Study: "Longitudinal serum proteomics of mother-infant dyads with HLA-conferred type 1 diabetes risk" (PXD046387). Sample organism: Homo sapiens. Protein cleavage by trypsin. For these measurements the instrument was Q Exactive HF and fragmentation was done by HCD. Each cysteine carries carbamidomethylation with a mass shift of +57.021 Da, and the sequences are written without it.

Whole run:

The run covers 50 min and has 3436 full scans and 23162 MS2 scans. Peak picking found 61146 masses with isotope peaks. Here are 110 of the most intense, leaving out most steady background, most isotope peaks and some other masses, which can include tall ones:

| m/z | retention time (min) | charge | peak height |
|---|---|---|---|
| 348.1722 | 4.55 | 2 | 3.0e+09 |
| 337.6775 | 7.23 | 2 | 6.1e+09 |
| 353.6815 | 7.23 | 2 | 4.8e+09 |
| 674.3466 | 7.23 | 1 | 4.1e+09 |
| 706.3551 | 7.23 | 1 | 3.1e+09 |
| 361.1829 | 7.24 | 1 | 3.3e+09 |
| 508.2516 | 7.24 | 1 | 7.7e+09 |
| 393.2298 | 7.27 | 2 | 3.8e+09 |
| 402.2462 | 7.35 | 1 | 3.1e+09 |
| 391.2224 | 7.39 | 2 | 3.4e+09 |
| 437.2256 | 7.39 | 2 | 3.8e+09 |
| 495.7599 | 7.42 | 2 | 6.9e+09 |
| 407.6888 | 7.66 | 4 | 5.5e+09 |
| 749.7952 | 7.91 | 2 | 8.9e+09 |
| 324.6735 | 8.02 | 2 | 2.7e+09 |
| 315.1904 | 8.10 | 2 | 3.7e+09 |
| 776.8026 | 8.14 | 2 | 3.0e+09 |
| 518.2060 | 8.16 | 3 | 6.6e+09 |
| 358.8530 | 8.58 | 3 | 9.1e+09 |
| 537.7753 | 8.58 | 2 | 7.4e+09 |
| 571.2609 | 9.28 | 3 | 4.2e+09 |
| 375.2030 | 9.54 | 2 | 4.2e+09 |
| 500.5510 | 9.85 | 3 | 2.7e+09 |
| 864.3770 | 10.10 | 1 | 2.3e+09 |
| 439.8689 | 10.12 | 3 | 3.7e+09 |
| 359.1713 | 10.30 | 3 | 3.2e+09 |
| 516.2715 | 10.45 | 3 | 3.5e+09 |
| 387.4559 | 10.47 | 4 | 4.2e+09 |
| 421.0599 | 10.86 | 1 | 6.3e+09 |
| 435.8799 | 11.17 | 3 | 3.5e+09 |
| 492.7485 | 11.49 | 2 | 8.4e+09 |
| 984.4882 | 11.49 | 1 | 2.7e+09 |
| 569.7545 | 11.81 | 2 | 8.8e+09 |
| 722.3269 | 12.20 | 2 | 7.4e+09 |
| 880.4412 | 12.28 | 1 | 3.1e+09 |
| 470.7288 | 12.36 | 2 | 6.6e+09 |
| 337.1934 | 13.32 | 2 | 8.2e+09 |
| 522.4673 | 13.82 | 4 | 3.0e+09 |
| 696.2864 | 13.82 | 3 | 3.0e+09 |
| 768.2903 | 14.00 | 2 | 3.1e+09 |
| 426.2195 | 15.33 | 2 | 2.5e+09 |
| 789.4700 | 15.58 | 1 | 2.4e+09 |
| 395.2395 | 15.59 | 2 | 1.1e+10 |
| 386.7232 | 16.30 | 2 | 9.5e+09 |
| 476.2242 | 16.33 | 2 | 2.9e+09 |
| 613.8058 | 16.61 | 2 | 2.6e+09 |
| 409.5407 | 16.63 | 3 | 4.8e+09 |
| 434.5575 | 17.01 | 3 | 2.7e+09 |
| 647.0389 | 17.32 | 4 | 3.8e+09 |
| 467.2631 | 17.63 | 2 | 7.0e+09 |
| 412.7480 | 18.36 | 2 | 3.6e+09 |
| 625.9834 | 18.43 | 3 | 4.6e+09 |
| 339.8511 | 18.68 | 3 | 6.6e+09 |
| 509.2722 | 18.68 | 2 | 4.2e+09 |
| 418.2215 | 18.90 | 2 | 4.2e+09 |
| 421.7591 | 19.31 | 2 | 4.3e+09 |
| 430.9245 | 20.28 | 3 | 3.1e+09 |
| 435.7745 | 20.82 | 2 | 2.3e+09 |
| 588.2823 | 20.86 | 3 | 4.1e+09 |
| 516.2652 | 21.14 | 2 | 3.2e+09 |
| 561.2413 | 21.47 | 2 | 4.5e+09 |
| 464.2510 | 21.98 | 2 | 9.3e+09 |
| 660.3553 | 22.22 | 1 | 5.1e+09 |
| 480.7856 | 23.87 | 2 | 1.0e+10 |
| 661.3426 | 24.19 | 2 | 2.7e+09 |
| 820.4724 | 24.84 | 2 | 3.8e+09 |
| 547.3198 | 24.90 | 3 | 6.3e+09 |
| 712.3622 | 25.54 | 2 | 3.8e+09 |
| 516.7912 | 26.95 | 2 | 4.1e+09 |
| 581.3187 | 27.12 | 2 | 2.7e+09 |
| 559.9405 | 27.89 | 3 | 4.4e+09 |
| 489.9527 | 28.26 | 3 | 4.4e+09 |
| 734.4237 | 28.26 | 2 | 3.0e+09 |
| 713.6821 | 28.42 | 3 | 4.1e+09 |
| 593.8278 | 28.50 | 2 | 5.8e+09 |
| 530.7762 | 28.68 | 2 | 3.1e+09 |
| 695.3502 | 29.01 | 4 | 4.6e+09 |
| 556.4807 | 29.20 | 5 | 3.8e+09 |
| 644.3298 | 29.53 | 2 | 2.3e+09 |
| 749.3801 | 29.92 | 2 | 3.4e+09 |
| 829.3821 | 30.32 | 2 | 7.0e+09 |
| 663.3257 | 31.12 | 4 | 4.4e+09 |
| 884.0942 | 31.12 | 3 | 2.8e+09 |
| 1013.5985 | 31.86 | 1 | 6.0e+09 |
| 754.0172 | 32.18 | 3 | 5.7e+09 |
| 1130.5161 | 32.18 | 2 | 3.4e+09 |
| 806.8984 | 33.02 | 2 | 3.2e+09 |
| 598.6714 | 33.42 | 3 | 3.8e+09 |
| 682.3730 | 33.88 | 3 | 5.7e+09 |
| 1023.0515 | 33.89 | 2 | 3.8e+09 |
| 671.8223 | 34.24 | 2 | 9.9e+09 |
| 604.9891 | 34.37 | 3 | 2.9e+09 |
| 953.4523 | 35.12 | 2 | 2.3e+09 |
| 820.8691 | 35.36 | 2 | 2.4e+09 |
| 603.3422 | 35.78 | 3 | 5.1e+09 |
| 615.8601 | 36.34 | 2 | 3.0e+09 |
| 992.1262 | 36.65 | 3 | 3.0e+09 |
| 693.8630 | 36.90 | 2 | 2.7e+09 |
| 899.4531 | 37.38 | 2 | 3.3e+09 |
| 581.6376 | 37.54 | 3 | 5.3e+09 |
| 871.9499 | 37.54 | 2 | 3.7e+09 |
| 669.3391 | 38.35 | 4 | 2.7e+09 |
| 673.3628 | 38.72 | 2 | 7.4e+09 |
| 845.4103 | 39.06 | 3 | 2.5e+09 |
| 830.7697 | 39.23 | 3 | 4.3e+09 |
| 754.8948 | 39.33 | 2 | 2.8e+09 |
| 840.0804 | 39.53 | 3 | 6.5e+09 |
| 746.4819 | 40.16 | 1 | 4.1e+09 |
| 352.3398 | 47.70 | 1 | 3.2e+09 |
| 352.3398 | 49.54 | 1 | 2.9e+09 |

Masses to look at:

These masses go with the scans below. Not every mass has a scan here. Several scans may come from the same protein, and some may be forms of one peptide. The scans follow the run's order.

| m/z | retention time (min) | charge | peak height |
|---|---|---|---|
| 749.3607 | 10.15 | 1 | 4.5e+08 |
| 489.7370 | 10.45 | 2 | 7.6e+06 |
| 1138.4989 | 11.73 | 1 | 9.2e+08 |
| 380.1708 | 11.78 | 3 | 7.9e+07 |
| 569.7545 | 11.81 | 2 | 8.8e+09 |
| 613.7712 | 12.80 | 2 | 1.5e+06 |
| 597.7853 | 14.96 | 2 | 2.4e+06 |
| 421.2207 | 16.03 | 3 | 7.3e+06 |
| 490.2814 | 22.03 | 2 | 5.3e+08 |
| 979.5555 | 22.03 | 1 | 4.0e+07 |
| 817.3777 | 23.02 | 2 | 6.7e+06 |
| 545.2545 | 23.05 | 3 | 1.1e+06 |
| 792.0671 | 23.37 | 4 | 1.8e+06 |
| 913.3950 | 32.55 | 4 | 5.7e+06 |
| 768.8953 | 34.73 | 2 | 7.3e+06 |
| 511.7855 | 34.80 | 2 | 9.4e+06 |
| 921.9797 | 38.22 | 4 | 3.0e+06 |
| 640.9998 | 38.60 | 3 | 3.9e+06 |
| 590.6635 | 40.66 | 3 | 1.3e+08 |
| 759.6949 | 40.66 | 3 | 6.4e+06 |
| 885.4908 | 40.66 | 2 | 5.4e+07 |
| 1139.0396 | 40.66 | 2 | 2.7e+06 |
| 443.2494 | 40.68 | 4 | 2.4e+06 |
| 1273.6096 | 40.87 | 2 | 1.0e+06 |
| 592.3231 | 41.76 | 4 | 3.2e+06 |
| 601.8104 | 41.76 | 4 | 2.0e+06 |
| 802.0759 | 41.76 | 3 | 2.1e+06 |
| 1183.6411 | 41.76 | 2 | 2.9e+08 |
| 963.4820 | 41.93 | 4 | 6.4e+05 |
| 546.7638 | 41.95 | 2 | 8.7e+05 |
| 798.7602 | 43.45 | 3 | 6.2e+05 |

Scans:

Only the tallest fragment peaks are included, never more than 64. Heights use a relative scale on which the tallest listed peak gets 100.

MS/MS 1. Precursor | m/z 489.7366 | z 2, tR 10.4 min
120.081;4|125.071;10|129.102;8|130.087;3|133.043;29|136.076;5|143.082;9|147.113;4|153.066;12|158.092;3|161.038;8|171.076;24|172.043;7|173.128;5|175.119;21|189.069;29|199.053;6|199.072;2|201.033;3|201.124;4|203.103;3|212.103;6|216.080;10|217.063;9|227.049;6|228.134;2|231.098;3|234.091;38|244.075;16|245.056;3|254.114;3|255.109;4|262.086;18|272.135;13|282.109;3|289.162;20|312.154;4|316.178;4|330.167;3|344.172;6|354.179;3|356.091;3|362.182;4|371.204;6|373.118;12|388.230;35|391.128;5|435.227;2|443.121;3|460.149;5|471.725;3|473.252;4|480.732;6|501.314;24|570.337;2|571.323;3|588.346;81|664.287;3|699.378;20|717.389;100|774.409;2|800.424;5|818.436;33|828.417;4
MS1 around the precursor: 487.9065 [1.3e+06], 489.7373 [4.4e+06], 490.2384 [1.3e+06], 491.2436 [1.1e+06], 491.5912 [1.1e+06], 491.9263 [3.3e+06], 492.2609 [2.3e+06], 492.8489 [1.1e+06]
Plausible peptides:
  CTESLVNR 0.99
From: Albumin (ALB, P02768)
Annotation: 133.043 a(1), 158.092 y(1)-NH3, 173.128 internal SL-CO, 175.119 y(1), 201.124 internal SL, 203.103 internal TE-CO, 231.098 internal TE, 234.091 a(2), 244.075 b(2)-H2O, 262.086 b(2), 272.135 y(2)-NH3, 289.162 y(2), 312.154 internal ESL-H2O, 330.167 internal ESL, 371.204 y(3)-NH3, 373.118 b(3)-H2O, 388.230 y(3), 391.128 b(3), 460.149 b(4)-H2O, 480.732 precursor-H2O 2+, 501.314 y(4), 570.337 y(5)-H2O, 571.323 y(5)-NH3, 588.346 y(5), 699.378 y(6)-H2O, 717.389 y(6), 800.424 y(7)-H2O, 818.436 y(7)

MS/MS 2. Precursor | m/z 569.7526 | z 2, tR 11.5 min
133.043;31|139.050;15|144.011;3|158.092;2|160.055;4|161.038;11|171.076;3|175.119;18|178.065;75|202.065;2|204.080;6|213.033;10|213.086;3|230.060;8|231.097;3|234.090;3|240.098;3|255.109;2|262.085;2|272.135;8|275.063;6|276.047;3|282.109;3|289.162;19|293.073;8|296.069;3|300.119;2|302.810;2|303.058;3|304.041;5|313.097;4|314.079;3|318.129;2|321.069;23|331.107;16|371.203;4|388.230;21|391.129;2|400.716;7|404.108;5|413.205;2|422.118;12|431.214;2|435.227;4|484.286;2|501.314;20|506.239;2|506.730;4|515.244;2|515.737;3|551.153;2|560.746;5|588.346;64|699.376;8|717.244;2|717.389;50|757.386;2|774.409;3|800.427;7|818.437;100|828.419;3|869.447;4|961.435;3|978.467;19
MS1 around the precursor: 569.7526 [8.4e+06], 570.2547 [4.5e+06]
Against scan 1, the neutral mass is about 160.03 Da heavier. The peaks in common include scan 1's y(1), y(2), y(3), y(4), y(5), y(6) and y(7). Moved by the same mass: scan 1's b(2) to 422.118 (b(3) here).
Plausible peptides:
  CCTESLVNR 0.99
From: Albumin (ALB, P02768)
Annotation: 133.043 a(1), 158.092 y(1)-NH3, 175.119 y(1), 213.086 internal TE-H2O, 231.097 internal TE, 234.090 internal CT-CO, 262.085 internal CT, 272.135 y(2)-NH3, 289.162 y(2), 293.073 a(2), 300.119 internal TES-H2O, 303.058 b(2)-H2O, 318.129 internal TES, 321.069 b(2), 371.203 y(3)-NH3, 388.230 y(3), 391.129 internal CTE, 400.716 y(7)-H2O 2+, 404.108 b(3)-H2O, 422.118 b(3), 431.214 internal TESL, 484.286 y(4)-NH3, 501.314 y(4), 560.746 precursor-H2O 2+, 588.346 y(5), 699.376 y(6)-H2O, 717.389 y(6), 800.427 y(7)-H2O, 818.437 y(7), 961.435 y(8)-NH3, 978.467 y(8)

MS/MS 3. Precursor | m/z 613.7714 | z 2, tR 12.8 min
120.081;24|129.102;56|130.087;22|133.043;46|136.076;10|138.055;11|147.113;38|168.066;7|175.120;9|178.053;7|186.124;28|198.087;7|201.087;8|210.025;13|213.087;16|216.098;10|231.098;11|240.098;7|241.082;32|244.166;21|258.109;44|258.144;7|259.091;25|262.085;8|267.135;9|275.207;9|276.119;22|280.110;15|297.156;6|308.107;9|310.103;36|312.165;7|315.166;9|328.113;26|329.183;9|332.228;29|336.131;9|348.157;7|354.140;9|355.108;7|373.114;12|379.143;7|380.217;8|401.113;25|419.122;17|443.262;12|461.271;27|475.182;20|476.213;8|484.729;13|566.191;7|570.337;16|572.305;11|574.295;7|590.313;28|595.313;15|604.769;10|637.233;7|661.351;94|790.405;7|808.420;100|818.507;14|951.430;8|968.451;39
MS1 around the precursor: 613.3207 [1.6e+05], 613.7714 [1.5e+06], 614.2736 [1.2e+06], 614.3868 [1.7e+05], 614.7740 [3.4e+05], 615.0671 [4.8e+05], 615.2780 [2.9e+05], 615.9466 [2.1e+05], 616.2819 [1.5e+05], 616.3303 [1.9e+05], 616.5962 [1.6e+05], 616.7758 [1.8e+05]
Plausible peptides:
  [Formyl]-ETCFAEEGKK 0.80
  ET[Formyl]CFAEEGKK 0.10
The fragments leave the site open.
From: Albumin (ALB, P02768)
Annotation under the best match: 120.081 imm F, 129.102 y(1)-H2O, 130.087 y(1)-NH3, 133.043 imm C(cam), 147.113 y(1), 186.124 internal GK, 201.087 internal AE, 231.098 a(2), 241.082 b(2)-H2O, 259.091 b(2), 262.085 internal TC, 275.207 y(2), 280.110 internal CF-CO, 297.156 internal EGK-H2O, 308.107 internal CF, 315.166 internal EGK, 332.228 y(3), 348.157 internal FAE, 379.143 internal CFA, 401.113 b(3)-H2O, 419.122 b(3), 443.262 y(4)-H2O, 461.271 y(4), 476.213 y(8)-NH3 2+, 484.729 y(8) 2+, 566.191 b(4), 572.305 y(5)-H2O, 590.313 y(5), 604.769 precursor-H2O 2+, 637.233 b(5), 661.351 y(6), 790.405 y(7)-H2O, 808.420 y(7), 951.430 y(8)-NH3, 968.451 y(8)

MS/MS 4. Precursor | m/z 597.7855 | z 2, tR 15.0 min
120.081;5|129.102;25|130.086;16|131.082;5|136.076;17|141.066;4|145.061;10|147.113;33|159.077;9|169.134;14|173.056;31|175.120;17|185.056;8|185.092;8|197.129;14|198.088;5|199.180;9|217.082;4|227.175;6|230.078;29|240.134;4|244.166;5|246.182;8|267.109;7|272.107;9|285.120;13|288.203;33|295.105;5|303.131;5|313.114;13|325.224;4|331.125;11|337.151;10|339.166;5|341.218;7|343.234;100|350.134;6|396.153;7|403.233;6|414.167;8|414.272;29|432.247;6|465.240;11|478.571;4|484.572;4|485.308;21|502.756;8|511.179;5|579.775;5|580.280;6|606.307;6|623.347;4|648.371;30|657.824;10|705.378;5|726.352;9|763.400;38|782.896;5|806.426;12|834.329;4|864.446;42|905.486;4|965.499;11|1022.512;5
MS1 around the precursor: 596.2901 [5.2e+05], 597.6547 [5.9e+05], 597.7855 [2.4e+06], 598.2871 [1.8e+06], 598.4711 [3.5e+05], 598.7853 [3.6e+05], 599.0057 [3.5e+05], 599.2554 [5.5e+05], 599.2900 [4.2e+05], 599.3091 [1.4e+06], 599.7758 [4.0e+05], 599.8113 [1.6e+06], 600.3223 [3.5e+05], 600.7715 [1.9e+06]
Plausible peptides:
  DGGTTDYAAPVK 0.99
From: Immunoglobulin heavy variable 3-15 (IGHV3-15, A0A0B4J1V0)
Annotation: 129.102 y(1)-H2O, 130.086 y(1)-NH3, 131.082 internal GT-CO, 136.076 imm Y, 141.066 internal GT-H2O, 145.061 a(2), 147.113 y(1), 159.077 internal GT, 169.134 internal PV-CO, 173.056 b(2), 197.129 internal PV, 217.082 internal TD, 230.078 b(3), 240.134 internal AAP, 246.182 y(2), 303.131 a(4), 313.114 b(4)-H2O, 325.224 y(3)-H2O, 331.125 b(4), 343.234 y(3), 350.134 internal DYA, 414.167 b(5)-H2O, 414.272 y(4), 485.308 y(5), 502.756 y(10)-H2O 2+, 648.371 y(6), 763.400 y(7), 834.329 b(9)-H2O, 864.446 y(8), 965.499 y(9), 1022.512 y(10)

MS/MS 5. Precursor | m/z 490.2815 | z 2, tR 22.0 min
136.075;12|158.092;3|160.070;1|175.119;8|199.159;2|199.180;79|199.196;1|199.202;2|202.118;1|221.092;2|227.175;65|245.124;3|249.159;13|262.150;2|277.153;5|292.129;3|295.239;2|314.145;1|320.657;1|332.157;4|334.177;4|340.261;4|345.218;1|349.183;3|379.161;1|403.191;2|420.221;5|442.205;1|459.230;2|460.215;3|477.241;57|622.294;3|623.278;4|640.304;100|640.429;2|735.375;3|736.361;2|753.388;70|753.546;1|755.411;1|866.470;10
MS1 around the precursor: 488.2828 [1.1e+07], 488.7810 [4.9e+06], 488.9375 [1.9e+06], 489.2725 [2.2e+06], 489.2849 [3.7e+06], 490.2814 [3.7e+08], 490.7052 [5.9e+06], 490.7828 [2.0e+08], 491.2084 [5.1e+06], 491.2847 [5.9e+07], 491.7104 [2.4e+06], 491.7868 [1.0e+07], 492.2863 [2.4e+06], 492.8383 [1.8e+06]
Plausible peptides:
  LLIYGASSR 0.99
From: Immunoglobulin kappa variable 3-20 (IGKV3-20, P01619)
Annotation: 136.075 imm Y, 158.092 y(1)-NH3, 175.119 y(1), 199.180 a(2), 221.092 internal YG, 227.175 b(2), 245.124 y(2)-NH3, 249.159 internal IY-CO, 262.150 y(2), 277.153 internal IY, 292.129 internal YGA, 320.657 y(6) 2+, 332.157 y(3)-NH3, 334.177 internal IYG, 340.261 b(3), 349.183 y(3), 379.161 internal YGAS, 403.191 y(4)-NH3, 420.221 y(4), 459.230 y(5)-H2O, 460.215 y(5)-NH3, 477.241 y(5), 622.294 y(6)-H2O, 623.278 y(6)-NH3, 640.304 y(6), 735.375 y(7)-H2O, 736.361 y(7)-NH3, 753.388 y(7), 866.470 y(8)

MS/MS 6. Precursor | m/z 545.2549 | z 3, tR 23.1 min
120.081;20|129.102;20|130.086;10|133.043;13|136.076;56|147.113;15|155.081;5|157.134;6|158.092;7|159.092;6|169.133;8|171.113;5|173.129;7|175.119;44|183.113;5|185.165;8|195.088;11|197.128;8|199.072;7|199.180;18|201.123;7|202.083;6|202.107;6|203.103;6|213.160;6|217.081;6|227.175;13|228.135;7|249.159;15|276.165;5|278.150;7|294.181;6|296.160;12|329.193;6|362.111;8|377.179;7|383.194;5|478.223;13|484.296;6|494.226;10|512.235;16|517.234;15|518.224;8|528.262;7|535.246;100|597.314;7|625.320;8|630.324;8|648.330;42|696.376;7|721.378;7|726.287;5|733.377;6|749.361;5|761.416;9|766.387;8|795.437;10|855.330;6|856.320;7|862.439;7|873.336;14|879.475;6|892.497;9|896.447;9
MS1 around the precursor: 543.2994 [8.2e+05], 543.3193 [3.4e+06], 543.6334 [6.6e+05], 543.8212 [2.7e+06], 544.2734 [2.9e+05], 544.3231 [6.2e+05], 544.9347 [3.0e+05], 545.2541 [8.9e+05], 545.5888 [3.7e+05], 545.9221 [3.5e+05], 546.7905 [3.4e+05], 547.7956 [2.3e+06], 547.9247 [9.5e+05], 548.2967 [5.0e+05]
Plausible peptides:
  NSCPPTSELLGTSDR 0.99
From: Glutathione peroxidase 3 (GPX3, P22352)
Annotation: 133.043 imm C(cam), 158.092 y(1)-NH3, 175.119 y(1), 202.083 b(2), 278.150 internal PPT-H2O, 296.160 internal PPT, 362.111 b(3), 377.179 y(3), 383.194 internal PPTS, 478.223 y(4), 512.235 internal PPTSE, 517.234 y(5)-H2O, 518.224 y(5)-NH3, 528.262 internal PTSEL, 535.246 y(5), 625.320 internal PPTSEL, 630.324 y(6)-H2O, 648.330 y(6), 726.287 b(7)-H2O, 761.416 y(7), 855.330 b(8)-H2O, 856.320 b(8)-NH3, 873.336 b(8)

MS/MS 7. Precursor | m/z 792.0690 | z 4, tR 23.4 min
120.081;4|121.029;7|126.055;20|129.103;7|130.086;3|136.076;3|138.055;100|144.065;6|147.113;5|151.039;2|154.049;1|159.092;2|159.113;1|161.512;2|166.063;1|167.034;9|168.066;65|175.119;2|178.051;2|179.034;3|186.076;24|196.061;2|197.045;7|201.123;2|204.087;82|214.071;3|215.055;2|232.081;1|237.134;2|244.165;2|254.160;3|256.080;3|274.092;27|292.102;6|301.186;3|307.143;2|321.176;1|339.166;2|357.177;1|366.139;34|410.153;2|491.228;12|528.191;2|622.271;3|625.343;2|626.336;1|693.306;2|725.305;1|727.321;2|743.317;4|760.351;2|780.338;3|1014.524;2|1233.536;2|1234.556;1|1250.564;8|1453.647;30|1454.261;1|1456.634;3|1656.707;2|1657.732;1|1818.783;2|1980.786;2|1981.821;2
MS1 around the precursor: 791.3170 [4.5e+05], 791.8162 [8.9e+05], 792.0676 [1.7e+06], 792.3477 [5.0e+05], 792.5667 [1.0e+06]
Plausible peptides:
  LGN[Glycan:HexNAc4Hex5NeuAc1]WSAMPSCK via the M+1 peak 0.90
From: Beta-2-glycoprotein 1 (APOH, P02749)
Annotation: 129.103 y(1)-H2O, 130.086 y(1)-NH3, 138.055 HexNAc fragment, 144.065 HexNAc fragment, 147.113 y(1), 159.092 imm W, 168.066 HexNAc-2H2O, 186.076 HexNAc-H2O, 204.087 HexNAc, 274.092 NeuAc-H2O, 292.102 NeuAc, 307.143 y(2), 366.139 HexHexNAc, 491.228 y(4), 528.191 Hex2HexNAc, 622.271 y(5), 693.306 y(6), 727.321 Y1 2+, 743.317 b(7)-NH3, 760.351 b(7), 780.338 y(7), 1250.564 Y0, 1453.647 Y1, 1818.783 Y3

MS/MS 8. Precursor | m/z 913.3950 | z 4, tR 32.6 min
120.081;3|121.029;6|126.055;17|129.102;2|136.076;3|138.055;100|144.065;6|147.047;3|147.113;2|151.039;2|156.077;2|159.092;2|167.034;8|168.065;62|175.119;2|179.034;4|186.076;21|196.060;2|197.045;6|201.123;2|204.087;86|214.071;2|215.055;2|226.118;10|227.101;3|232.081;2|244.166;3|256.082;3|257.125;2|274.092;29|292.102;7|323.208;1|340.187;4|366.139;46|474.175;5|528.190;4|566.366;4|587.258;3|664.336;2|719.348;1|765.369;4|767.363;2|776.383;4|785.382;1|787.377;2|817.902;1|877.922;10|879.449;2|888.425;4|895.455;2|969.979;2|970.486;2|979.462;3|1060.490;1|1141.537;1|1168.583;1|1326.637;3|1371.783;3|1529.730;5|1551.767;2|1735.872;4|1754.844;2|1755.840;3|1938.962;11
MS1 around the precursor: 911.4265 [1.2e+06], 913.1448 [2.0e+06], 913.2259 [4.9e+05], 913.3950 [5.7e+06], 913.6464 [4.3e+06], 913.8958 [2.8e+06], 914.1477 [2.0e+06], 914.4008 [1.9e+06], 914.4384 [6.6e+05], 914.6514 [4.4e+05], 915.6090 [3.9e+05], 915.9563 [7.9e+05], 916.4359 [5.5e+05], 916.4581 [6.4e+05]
Plausible peptides:
  ALPQPQN[Glycan:HexNAc4Hex5NeuAc1]VTSLLGCTH via the M+1 peak 0.90
From: Hemopexin (HPX, P02790)
Annotation: 138.055 HexNAc fragment, 144.065 HexNAc fragment, 156.077 y(1), 168.065 HexNAc-2H2O, 186.076 HexNAc-H2O, 201.123 internal VT, 204.087 HexNAc, 226.118 internal PQ, 257.125 y(2), 274.092 NeuAc-H2O, 292.102 NeuAc, 366.139 HexHexNAc, 474.175 y(4), 528.190 Hex2HexNAc, 587.258 y(5), 719.348 y(13)-NH3 2+, 776.383 y(14) 2+, 787.377 y(7), 888.425 y(8), 969.979 Y1 2+, 970.486 Y1 2+ isotope, 1326.637 y(12), 1551.767 y(14), 1735.872 Y0, 1938.962 Y1

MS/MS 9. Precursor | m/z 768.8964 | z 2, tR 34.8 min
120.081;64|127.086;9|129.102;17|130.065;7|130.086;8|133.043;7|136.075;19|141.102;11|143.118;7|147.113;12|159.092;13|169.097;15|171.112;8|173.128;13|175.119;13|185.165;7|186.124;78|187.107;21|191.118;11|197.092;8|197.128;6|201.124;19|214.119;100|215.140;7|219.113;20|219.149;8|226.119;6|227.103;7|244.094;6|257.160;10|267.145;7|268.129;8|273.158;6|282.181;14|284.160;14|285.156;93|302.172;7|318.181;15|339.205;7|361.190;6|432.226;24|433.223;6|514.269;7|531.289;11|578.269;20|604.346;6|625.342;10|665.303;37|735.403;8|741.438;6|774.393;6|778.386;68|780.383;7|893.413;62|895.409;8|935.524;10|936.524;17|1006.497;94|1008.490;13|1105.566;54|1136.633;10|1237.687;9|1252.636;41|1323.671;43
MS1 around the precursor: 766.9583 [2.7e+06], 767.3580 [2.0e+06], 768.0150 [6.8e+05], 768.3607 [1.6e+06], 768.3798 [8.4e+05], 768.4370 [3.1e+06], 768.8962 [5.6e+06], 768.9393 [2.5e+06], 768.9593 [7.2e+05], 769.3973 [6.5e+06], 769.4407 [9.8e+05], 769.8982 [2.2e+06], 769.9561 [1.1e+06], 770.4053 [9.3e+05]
Plausible peptides:
  NVAFVIDISGSMAGR 0.99
From: Inter-alpha-trypsin inhibitor heavy chain H3 (ITIH3, Q06033)
Annotation: 120.081 imm F, 143.118 internal VA-CO, 171.112 internal VA, 173.128 internal IS-CO, 175.119 y(1), 186.124 a(2), 191.118 internal AF-CO, 197.092 b(2)-NH3, 201.124 internal IS, 214.119 b(2), 219.113 internal AF, 257.160 a(3), 267.145 b(3)-H2O, 268.129 b(3)-NH3, 285.156 b(3), 318.181 internal VAF, 432.226 b(4), 514.269 b(5)-NH3, 531.289 b(5), 578.269 y(6), 665.303 y(7), 778.386 y(8), 893.413 y(9), 1006.497 y(10), 1105.566 y(11), 1252.636 y(12), 1323.671 y(13)

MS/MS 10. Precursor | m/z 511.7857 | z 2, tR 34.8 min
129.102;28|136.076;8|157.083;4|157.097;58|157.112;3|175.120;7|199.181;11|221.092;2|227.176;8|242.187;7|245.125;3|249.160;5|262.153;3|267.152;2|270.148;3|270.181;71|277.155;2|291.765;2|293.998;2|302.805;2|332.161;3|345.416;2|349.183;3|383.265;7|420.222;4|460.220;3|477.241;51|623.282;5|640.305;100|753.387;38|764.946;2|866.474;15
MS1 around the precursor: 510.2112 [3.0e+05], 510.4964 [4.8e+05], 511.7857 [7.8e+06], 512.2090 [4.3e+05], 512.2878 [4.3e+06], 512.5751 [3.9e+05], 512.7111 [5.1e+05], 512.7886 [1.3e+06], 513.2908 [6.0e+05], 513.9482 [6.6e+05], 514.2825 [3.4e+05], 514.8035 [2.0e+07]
Relative to scan 5, this peptide measures about 43.01 Da heavier. The peaks in common include scan 5's y(1), y(2), y(3), y(4), y(5), y(6), y(7) and y(8). Moved by the same mass: that scan's b(2) to 270.181, b(3) to 383.265.
Plausible peptides:
  [Carbamyl]-LLIYGASSR 0.90
From: Immunoglobulin kappa variable 3-20 (IGKV3-20, P01619)
Annotation: 129.102 a(1), 136.076 imm Y, 157.097 b(1), 175.120 y(1), 199.181 internal LI-CO, 221.092 internal YG, 227.176 internal LI, 242.187 a(2), 245.125 y(2)-NH3, 249.160 internal IY-CO, 262.153 y(2), 270.181 b(2), 277.155 internal IY, 349.183 y(3), 383.265 b(3), 420.222 y(4), 460.220 y(5)-NH3, 477.241 y(5), 623.282 y(6)-NH3, 640.305 y(6), 753.387 y(7), 866.474 y(8)

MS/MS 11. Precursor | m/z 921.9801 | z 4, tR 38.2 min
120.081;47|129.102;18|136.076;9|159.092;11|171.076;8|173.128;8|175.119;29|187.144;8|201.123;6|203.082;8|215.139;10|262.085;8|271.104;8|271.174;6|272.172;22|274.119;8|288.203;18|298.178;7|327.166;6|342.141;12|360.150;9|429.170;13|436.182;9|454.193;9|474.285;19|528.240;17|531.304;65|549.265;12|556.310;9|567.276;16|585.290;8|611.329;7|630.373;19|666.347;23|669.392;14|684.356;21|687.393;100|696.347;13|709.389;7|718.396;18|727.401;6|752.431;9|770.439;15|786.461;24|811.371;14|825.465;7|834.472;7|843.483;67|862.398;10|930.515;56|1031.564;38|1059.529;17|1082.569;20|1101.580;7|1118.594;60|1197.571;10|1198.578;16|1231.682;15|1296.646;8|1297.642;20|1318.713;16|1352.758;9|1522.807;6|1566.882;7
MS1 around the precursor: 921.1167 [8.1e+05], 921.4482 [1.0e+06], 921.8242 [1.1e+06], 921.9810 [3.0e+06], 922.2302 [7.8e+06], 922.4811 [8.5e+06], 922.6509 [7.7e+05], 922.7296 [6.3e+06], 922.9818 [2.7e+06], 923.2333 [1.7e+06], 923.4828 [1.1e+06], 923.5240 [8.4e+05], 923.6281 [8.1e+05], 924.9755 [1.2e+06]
Plausible peptides:
  ESGPTLVKPTQTLTLTCTFSGFSLSTSGVGVGWIR 0.99
From: Immunoglobulin heavy variable 2-5 (IGHV2-5, P01817)
Annotation: 120.081 imm F, 159.092 imm W, 173.128 internal SL-CO, 175.119 y(1), 187.144 internal TL-CO, 201.123 internal SL, 215.139 internal TL, 262.085 internal TC, 271.174 y(2)-NH3, 288.203 y(2), 327.166 internal PTQ, 454.193 b(5)-H2O, 474.285 y(3), 531.304 y(4), 567.276 b(6)-H2O, 585.290 b(6), 611.329 b(12)-H2O 2+, 630.373 y(5), 666.347 b(7)-H2O, 684.356 b(7), 687.393 y(6), 718.396 b(14)-H2O 2+, 727.401 b(14) 2+, 786.461 y(7), 825.465 b(16)-H2O 2+, 834.472 b(16) 2+, 843.483 y(8), 930.515 y(9), 1031.564 y(10), 1101.580 y(11)-NH3, 1118.594 y(11), 1231.682 y(12), 1318.713 y(13), 1352.758 b(13), 1522.807 y(15), 1566.882 b(15)

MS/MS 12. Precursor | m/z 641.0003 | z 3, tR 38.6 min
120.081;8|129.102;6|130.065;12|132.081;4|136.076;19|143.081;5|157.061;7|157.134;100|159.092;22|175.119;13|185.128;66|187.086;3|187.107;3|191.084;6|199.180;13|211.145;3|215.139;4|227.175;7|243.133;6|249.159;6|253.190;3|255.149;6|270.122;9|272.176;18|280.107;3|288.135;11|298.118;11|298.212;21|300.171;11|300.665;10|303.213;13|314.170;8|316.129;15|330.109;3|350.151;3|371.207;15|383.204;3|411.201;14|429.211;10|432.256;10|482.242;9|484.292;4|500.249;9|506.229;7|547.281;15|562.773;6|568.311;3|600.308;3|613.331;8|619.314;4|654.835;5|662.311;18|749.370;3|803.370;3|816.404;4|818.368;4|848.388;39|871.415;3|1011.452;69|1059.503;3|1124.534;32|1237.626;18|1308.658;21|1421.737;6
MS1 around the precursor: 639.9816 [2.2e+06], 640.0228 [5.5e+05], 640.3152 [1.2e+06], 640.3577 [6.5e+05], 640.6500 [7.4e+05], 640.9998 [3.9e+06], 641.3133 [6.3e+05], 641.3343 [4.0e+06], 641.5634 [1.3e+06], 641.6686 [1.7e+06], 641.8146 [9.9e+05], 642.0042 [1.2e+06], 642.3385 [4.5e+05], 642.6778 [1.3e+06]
Plausible peptides: unidentified

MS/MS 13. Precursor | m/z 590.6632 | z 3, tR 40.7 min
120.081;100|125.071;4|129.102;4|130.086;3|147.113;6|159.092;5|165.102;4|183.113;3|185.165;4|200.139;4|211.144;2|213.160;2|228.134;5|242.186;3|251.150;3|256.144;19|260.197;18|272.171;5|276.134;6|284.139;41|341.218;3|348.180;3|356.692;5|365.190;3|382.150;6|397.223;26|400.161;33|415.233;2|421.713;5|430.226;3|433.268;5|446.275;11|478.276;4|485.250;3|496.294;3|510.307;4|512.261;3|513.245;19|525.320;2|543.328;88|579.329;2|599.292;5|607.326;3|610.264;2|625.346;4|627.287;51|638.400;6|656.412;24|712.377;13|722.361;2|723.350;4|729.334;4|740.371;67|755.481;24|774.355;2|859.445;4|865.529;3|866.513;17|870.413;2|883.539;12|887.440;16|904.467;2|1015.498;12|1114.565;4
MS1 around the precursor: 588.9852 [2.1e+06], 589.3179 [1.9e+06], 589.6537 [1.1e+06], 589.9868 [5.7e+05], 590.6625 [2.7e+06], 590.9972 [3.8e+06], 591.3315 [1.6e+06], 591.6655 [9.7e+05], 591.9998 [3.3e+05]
Plausible peptides:
  DFHINLFQVLPWLK 0.99
From: Complement factor B (CFB, P00751)
Annotation: 120.081 imm F, 129.102 y(1)-H2O, 130.086 y(1)-NH3, 147.113 y(1), 159.092 imm W, 185.165 internal VL-CO, 200.139 internal IN-CO, 211.144 internal LP, 213.160 internal VL, 228.134 internal IN, 242.186 y(2)-H2O, 251.150 internal HI, 256.144 internal PW-CO, 260.197 y(2), 272.171 y(4) 2+, 276.134 internal FQ, 284.139 internal PW, 341.218 internal INL, 365.190 internal HIN, 382.150 b(3)-H2O, 397.223 internal LPW, 400.161 b(3), 446.275 y(3), 478.276 internal HINL, 485.250 a(4), 496.294 internal VLPW, 510.307 internal LPWL, 512.261 internal FHIN, 513.245 b(4), 525.320 y(4)-H2O, 543.328 y(4), 599.292 a(5), 610.264 b(5)-NH3, 627.287 b(5), 656.412 y(5), 712.377 a(6), 722.361 b(6)-H2O, 723.350 b(6)-NH3, 740.371 b(6), 755.481 y(6), 859.445 a(7), 866.513 y(7)-NH3, 870.413 b(7)-NH3, 883.539 y(7), 887.440 b(7), 1015.498 b(8), 1114.565 b(9)

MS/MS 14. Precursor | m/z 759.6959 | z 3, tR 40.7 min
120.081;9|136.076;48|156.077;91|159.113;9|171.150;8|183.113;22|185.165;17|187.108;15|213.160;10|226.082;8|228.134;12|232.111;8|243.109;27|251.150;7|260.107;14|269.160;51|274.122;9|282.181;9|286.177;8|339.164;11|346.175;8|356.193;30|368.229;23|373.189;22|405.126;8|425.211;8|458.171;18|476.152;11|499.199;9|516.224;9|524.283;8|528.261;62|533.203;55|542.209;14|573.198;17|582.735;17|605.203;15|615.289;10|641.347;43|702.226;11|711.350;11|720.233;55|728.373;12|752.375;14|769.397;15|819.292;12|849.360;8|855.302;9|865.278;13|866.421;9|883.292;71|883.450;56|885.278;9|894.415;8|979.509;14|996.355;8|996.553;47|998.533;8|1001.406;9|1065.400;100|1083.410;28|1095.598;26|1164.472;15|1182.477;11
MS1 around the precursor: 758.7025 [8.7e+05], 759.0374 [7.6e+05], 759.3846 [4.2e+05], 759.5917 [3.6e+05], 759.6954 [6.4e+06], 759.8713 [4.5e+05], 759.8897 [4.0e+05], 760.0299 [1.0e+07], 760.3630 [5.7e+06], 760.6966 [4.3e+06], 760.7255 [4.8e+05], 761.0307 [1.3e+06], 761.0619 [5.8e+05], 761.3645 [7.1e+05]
Plausible peptides:
  M[Oxidation]PCAEDYLSVVLNQLCVLH 0.95
From: Albumin (ALB, P02768)
Annotation: 136.076 imm Y, 156.077 y(1), 159.113 internal SV-CO, 185.165 internal VL-CO, 187.108 internal SV, 213.160 internal VL, 228.134 internal LN, 232.111 internal CV-CO, 243.109 internal NQ, 251.150 y(2)-H2O, 260.107 internal CV, 269.160 y(2), 274.122 internal LC, 286.177 internal SVV, 356.193 internal LNQ, 368.229 y(3), 373.189 internal LCV, 405.126 b(3), 458.171 internal PCAE, 516.224 internal NQLC, 528.261 y(4), 573.198 internal PCAED, 605.203 b(5), 641.347 y(5), 702.226 b(6)-H2O, 720.233 b(6), 752.375 y(6)-NH3, 769.397 y(6), 819.292 b(7)-CH4SO, 855.302 a(7), 865.278 b(7)-H2O, 866.421 y(7)-NH3, 883.292 b(7), 883.450 y(7), 979.509 y(8)-NH3, 1065.400 b(9)-H2O, 1083.410 b(9), 1095.598 y(9), 1164.472 b(10)-H2O, 1182.477 b(10)

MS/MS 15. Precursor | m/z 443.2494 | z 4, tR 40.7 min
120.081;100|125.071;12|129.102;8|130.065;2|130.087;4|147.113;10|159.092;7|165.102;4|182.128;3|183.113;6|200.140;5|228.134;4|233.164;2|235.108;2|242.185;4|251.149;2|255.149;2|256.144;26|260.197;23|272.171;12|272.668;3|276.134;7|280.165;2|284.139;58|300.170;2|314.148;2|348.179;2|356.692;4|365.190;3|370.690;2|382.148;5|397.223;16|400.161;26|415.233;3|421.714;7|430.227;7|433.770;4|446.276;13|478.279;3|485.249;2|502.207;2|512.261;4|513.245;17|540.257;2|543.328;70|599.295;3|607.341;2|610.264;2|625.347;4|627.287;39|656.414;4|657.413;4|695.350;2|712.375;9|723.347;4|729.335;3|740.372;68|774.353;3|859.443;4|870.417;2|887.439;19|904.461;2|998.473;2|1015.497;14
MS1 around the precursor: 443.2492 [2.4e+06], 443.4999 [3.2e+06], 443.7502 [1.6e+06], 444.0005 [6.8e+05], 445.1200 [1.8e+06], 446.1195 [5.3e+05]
The same neutral mass as scan 13, in a different charge state and at about the same time. Shared peaks include scan 13's b(7), b(8), y(1), y(2), y(3), y(4), y(4) 2+ and y(5).
Plausible peptides:
  DFHINLFQVLPWLK 0.99
From: Complement factor B (CFB, P00751)
Annotation: 120.081 imm F, 129.102 y(1)-H2O, 130.087 y(1)-NH3, 147.113 y(1), 159.092 imm W, 200.140 internal IN-CO, 228.134 internal IN, 235.108 a(2), 242.185 y(2)-H2O, 251.149 internal HI, 256.144 internal PW-CO, 260.197 y(2), 272.171 y(4) 2+, 276.134 internal FQ, 284.139 internal PW, 300.170 internal WL, 314.148 b(5) 2+, 365.190 internal HIN, 370.690 b(6) 2+, 382.148 b(3)-H2O, 397.223 internal LPW, 400.161 b(3), 446.276 y(3), 478.279 internal HINL, 485.249 a(4), 512.261 internal FHIN, 513.245 b(4), 543.328 y(4), 599.295 a(5), 610.264 b(5)-NH3, 627.287 b(5), 656.414 y(5), 712.375 a(6), 723.347 b(6)-NH3, 740.372 b(6), 859.443 a(7), 870.417 b(7)-NH3, 887.439 b(7), 998.473 b(8)-NH3, 1015.497 b(8)

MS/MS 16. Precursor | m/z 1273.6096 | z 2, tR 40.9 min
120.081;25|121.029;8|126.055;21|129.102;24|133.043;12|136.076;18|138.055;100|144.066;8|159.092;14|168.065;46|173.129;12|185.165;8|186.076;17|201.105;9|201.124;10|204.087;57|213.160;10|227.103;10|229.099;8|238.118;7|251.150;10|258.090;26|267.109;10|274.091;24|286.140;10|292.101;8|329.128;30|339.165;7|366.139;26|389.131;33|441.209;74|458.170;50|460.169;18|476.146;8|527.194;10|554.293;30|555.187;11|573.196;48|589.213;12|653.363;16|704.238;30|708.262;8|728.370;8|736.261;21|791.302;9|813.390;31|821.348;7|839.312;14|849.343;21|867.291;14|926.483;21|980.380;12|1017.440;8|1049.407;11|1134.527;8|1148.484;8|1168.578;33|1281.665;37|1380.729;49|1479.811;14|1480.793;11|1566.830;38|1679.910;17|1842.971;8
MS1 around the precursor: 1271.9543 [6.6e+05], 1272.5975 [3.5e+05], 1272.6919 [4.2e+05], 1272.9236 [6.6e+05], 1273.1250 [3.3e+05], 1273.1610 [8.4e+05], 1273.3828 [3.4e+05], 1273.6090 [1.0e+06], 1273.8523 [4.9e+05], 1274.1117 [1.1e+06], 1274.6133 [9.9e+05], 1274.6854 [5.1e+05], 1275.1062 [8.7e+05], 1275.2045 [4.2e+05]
Plausible peptides: none found

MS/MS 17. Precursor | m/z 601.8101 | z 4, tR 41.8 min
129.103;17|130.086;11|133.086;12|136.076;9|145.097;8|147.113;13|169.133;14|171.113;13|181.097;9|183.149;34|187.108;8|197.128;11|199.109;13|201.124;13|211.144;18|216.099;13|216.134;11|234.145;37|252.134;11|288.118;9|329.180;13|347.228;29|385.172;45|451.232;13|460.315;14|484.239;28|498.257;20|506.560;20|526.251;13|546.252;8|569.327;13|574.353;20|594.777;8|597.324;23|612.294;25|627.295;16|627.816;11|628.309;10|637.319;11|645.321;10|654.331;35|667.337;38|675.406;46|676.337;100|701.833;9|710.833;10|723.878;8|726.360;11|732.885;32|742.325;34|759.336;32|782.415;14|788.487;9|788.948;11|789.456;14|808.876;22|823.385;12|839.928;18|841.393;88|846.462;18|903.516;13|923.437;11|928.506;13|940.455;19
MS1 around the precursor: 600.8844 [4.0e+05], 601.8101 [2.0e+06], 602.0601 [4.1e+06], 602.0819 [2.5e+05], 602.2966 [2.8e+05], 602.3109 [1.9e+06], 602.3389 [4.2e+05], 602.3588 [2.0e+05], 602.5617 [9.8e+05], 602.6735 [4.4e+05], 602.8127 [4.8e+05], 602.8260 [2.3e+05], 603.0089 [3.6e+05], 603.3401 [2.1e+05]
Plausible peptides:
  VPTADLEDVLPLAEDITNILSK with a calcium ion in place of two protons (+37.947 Da); the site is not settled 0.90
From: Vitamin D-binding protein (GC, P02774)
Annotation: 129.103 y(1)-H2O, 130.086 y(1)-NH3, 147.113 y(1), 169.133 a(2), 171.113 internal PT-CO, 181.097 internal PT-H2O, 183.149 internal LP-CO, 197.128 b(2), 199.109 internal PT, 201.124 internal LS, 211.144 internal LP, 216.099 internal TN, 216.134 y(2)-H2O, 234.145 y(2), 288.118 internal TAD, 329.180 internal ITN, 347.228 y(3), 385.172 internal PTAD, 460.315 y(4), 484.239 b(5), 498.257 internal PTADL, 569.327 a(6), 574.353 y(5), 597.324 b(6), 627.295 internal PTADLE, 627.816 y(11) 2+, 667.337 y(12)-H2O 2+, 675.406 y(6), 676.337 y(12) 2+, 723.878 y(13)-H2O 2+, 726.360 b(7), 732.885 y(13) 2+, 782.415 y(14) 2+, 788.487 y(7), 823.385 b(8)-H2O, 839.928 y(15) 2+, 841.393 b(8), 903.516 y(8), 940.455 b(9)

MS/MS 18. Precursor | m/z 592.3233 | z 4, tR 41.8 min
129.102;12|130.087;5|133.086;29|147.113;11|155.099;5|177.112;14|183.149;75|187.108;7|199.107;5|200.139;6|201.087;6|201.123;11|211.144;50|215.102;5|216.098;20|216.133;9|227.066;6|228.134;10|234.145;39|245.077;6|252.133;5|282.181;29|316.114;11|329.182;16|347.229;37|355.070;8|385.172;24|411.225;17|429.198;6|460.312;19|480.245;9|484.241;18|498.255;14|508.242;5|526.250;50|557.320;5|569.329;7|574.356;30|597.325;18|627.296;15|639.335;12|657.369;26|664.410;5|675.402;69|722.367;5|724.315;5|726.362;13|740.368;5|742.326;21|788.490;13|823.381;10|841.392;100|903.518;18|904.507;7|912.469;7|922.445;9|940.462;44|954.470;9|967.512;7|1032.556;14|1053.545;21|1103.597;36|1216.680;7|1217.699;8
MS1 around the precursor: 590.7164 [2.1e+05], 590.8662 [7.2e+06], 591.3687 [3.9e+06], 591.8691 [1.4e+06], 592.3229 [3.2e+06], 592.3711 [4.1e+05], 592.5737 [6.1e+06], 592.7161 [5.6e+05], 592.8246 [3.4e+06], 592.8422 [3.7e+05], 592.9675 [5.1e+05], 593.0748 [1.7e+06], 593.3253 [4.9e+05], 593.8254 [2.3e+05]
Against scan 17, the neutral mass is about 37.95 Da lighter. Recurring here: scan 17's y(1), y(2), y(3), y(4), y(5), y(6), y(7) and y(8). Shifted by that mass, divided by the ion's charge: that scan's y(12) 2+ to 657.369.
Plausible peptides:
  VPTADLEDVLPLAEDITNILSK 0.99
From: Vitamin D-binding protein (GC, P02774)
Annotation: 129.102 y(1)-H2O, 130.087 y(1)-NH3, 147.113 y(1), 183.149 internal LP-CO, 187.108 internal DV-CO, 199.107 internal PT, 200.139 internal NI-CO, 201.087 internal AE, 201.123 internal LS, 211.144 internal LP, 215.102 internal DV, 216.098 internal TN, 216.133 y(2)-H2O, 227.066 internal ED-H2O, 228.134 internal NI, 234.145 y(2), 245.077 internal ED, 282.181 internal PLA, 316.114 internal AED, 329.182 internal ITN, 347.229 y(3), 385.172 internal PTAD, 411.225 internal PLAE, 429.198 internal ADLE, 460.312 y(4), 484.241 b(5), 498.255 internal PTADL, 526.250 internal PLAED, 569.329 a(6), 574.356 y(5), 597.325 b(6), 627.296 internal PTADLE, 639.335 internal PLAEDI, 657.369 y(12) 2+, 675.402 y(6), 726.362 b(7), 788.490 y(7), 823.381 b(8)-H2O, 841.392 b(8), 903.518 y(8), 912.469 a(9), 922.445 b(9)-H2O, 940.462 b(9), 1032.556 y(9), 1053.545 b(10), 1103.597 y(10), 1216.680 y(11)

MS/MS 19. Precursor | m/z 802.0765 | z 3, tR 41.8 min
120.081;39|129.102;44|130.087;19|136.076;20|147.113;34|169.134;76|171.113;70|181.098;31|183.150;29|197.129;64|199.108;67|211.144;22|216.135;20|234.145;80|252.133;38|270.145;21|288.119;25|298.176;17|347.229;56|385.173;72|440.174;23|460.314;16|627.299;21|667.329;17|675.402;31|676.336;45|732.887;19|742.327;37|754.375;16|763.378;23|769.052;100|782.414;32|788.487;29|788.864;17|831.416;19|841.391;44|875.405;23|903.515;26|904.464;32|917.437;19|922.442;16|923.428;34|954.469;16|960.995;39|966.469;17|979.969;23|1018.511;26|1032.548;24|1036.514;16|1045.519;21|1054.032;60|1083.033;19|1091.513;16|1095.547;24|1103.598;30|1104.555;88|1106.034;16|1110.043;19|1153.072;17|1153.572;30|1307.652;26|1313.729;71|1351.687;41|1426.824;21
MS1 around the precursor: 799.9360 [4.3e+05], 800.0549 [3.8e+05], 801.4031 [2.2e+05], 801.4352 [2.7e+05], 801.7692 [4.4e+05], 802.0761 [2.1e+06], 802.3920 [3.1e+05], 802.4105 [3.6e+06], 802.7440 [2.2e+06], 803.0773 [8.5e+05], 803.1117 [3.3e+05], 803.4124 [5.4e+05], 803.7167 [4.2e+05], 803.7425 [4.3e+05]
The same neutral mass and time as scan 17, whose y(3), y(4), y(6), y(7), y(8), y(12) 2+, y(13) 2+ and y(14) 2+ recur. So it is probably the same peptide, although on its own this scan gives no match.
Plausible peptides: no reliable match

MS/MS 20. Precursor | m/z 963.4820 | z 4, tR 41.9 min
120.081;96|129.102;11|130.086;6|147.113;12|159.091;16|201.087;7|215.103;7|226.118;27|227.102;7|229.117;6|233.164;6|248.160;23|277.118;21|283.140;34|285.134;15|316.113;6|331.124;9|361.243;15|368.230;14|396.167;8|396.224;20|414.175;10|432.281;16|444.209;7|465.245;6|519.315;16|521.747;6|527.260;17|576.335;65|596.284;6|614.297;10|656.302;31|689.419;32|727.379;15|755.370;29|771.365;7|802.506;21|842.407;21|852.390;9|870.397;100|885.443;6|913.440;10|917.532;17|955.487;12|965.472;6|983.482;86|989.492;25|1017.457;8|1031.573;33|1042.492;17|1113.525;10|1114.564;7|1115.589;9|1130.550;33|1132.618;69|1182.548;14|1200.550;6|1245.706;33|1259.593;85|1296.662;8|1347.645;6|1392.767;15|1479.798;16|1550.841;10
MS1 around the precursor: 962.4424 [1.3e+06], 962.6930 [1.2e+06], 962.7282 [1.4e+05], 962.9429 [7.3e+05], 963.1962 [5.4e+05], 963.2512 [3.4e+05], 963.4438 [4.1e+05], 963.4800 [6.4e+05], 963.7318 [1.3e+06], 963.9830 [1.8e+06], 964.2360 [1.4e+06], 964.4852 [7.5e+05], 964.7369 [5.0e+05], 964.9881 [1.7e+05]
Plausible peptides:
  HFEIEVDIFEPQGISMLDAEASFITNDLLGSALTK 0.99
From: Inter-alpha-trypsin inhibitor heavy chain H3 (ITIH3, Q06033)
Annotation: 120.081 imm F, 129.102 y(1)-H2O, 130.086 y(1)-NH3, 147.113 y(1), 201.087 internal AE, 215.103 internal VD, 226.118 internal PQ, 227.102 internal EP, 229.117 internal EV, 248.160 y(2), 277.118 internal FE, 283.140 internal PQG, 285.134 b(2), 316.113 internal DAE, 331.124 internal TND, 361.243 y(3), 396.167 b(3)-H2O, 396.224 internal PQGI, 414.175 b(3), 432.281 y(4), 444.209 internal ITND, 519.315 y(5), 527.260 b(4), 576.335 y(6), 614.297 internal PQGISM, 656.302 b(5), 689.419 y(7), 727.379 a(6), 755.370 b(6), 771.365 b(13) 2+, 802.506 y(8), 842.407 a(7), 852.390 b(7)-H2O, 870.397 b(7), 917.532 y(9), 955.487 a(8), 965.472 b(8)-H2O, 983.482 b(8), 1031.573 y(10), 1042.492 b(18)-NH3 2+, 1115.589 y(11)-NH3, 1130.550 b(9), 1132.618 y(11), 1245.706 y(12), 1259.593 b(10), 1296.662 y(25) 2+, 1392.767 y(13), 1479.798 y(14), 1550.841 y(15)

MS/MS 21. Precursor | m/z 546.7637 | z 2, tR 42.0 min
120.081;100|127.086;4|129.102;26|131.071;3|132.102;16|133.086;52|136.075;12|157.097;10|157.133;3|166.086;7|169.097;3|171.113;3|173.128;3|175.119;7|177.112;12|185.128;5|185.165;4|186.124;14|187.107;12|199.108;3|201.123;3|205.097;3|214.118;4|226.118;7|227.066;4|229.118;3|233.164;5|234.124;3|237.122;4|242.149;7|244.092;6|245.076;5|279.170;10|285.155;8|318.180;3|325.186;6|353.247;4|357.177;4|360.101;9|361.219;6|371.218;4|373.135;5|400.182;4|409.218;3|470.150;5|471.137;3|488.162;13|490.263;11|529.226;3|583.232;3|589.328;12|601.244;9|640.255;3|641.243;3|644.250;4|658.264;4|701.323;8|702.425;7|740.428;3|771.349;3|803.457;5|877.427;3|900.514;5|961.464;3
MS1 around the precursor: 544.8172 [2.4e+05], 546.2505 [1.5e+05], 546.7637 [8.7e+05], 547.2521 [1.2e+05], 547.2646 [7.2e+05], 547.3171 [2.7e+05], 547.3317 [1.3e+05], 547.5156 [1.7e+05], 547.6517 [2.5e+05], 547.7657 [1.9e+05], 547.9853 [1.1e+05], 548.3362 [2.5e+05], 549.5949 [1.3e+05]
Plausible peptides:
  [Carbamyl]-LQDEDLGFL 0.75
From: Complement factor B (CFB, P00751), if the peptide is right
Annotation: 120.081 imm F, 129.102 a(1), 132.102 y(1), 157.097 b(1), 279.170 y(2), 285.155 b(2), 318.180 y(3)-H2O, 360.101 internal DED, 373.135 internal QDE, 400.182 b(3), 488.162 internal QDED, 529.226 b(4), 644.250 b(5)

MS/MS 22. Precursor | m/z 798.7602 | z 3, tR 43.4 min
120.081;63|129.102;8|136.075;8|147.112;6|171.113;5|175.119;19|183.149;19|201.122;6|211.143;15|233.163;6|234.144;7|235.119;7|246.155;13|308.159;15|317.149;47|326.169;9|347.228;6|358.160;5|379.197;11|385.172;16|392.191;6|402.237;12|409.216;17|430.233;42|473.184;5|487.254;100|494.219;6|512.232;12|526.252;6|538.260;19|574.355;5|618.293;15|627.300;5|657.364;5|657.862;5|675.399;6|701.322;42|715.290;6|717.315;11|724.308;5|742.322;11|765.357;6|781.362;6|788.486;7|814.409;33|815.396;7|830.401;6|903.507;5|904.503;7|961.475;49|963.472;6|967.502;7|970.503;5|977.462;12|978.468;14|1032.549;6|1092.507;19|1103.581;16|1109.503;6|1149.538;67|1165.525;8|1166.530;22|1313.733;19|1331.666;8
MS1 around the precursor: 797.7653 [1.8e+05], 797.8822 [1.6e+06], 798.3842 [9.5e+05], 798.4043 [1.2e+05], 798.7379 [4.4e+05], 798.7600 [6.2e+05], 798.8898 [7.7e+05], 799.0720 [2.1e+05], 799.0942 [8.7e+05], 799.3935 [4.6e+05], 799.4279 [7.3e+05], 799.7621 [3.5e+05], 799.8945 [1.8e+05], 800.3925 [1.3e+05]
Plausible peptides:
  [Formyl]-VPTADLEDVLPLAEDITNILSK 0.35
From: Vitamin D-binding protein (GC, P02774), if the peptide is right
Annotation: 129.102 y(1)-H2O, 147.112 y(1), 234.144 y(2), 308.159 b(3)-H2O, 326.169 b(3), 347.228 y(3), 379.197 b(4)-H2O, 494.219 b(5)-H2O, 512.232 b(5), 574.355 y(5), 657.364 y(12) 2+, 657.862 y(12) 2+ isotope, 675.399 y(6), 788.486 y(7), 903.507 y(8), 1032.549 y(9), 1103.581 y(10), 1313.733 y(12)

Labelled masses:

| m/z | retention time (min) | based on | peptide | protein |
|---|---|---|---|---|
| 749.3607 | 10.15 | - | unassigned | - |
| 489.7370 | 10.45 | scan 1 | CTESLVNR | ALB |
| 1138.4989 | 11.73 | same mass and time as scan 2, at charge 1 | CCTESLVNR | ALB |
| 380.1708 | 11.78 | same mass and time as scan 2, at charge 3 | CCTESLVNR | ALB |
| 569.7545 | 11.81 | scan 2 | CCTESLVNR | ALB |
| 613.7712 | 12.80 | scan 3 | [Formyl]-ETCFAEEGKK (site uncertain) | ALB |
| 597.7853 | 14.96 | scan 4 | DGGTTDYAAPVK | IGHV3-15 |
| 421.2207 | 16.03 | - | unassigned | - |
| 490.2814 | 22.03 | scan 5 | LLIYGASSR | IGKV3-20 |
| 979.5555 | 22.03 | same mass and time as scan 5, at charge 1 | LLIYGASSR | IGKV3-20 |
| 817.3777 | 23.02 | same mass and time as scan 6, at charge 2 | NSCPPTSELLGTSDR | GPX3 |
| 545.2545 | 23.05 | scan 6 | NSCPPTSELLGTSDR | GPX3 |
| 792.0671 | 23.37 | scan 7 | LGN[Glycan:HexNAc4Hex5NeuAc1]WSAMPSCK via the M+1 peak | APOH |
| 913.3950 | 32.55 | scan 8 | ALPQPQN[Glycan:HexNAc4Hex5NeuAc1]VTSLLGCTH via the M+1 peak | HPX |
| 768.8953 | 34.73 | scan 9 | NVAFVIDISGSMAGR | ITIH3 |
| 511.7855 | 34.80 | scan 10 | [Carbamyl]-LLIYGASSR | IGKV3-20 |
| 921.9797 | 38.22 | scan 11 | ESGPTLVKPTQTLTLTCTFSGFSLSTSGVGVGWIR | IGHV2-5 |
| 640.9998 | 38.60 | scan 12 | unassigned | - |
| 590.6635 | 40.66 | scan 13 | DFHINLFQVLPWLK | CFB |
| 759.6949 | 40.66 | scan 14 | M[Oxidation]PCAEDYLSVVLNQLCVLH | ALB |
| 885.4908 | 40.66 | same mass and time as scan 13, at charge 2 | DFHINLFQVLPWLK | CFB |
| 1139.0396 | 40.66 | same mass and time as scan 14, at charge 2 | M[Oxidation]PCAEDYLSVVLNQLCVLH | ALB |
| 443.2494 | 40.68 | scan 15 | DFHINLFQVLPWLK | CFB |
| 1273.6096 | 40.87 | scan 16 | unassigned | - |
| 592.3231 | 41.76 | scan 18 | VPTADLEDVLPLAEDITNILSK | GC |
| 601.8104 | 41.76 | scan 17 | VPTADLEDVLPLAEDITNILSK and a calcium ion in place of two protons (+37.947 Da), position not fixed by the fragments | GC |
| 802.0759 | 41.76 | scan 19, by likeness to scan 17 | VPTADLEDVLPLAEDITNILSK with a calcium ion in place of two protons (+37.947 Da) (unlocalised) | GC |
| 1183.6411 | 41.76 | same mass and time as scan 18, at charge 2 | VPTADLEDVLPLAEDITNILSK | GC |
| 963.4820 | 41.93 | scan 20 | HFEIEVDIFEPQGISMLDAEASFITNDLLGSALTK | ITIH3 |
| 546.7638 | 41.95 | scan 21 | [Carbamyl]-LQDEDLGFL (uncertain) | CFB, if the peptide is right |
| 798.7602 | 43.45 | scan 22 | [Formyl]-VPTADLEDVLPLAEDITNILSK (only a guess) | GC, if the peptide is right |

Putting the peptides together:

- Scans 1, 2, 3 and 14: 4 peptides of Albumin (ALB, P02768). These scans cover residues 470-488, 500-508 and 589-598 of its 609 residues.
- Scans 9 and 20: 2 peptides of Inter-alpha-trypsin inhibitor heavy chain H3 (ITIH3, Q06033). These scans cover residues 181-215 and 284-298 of its 890 residues.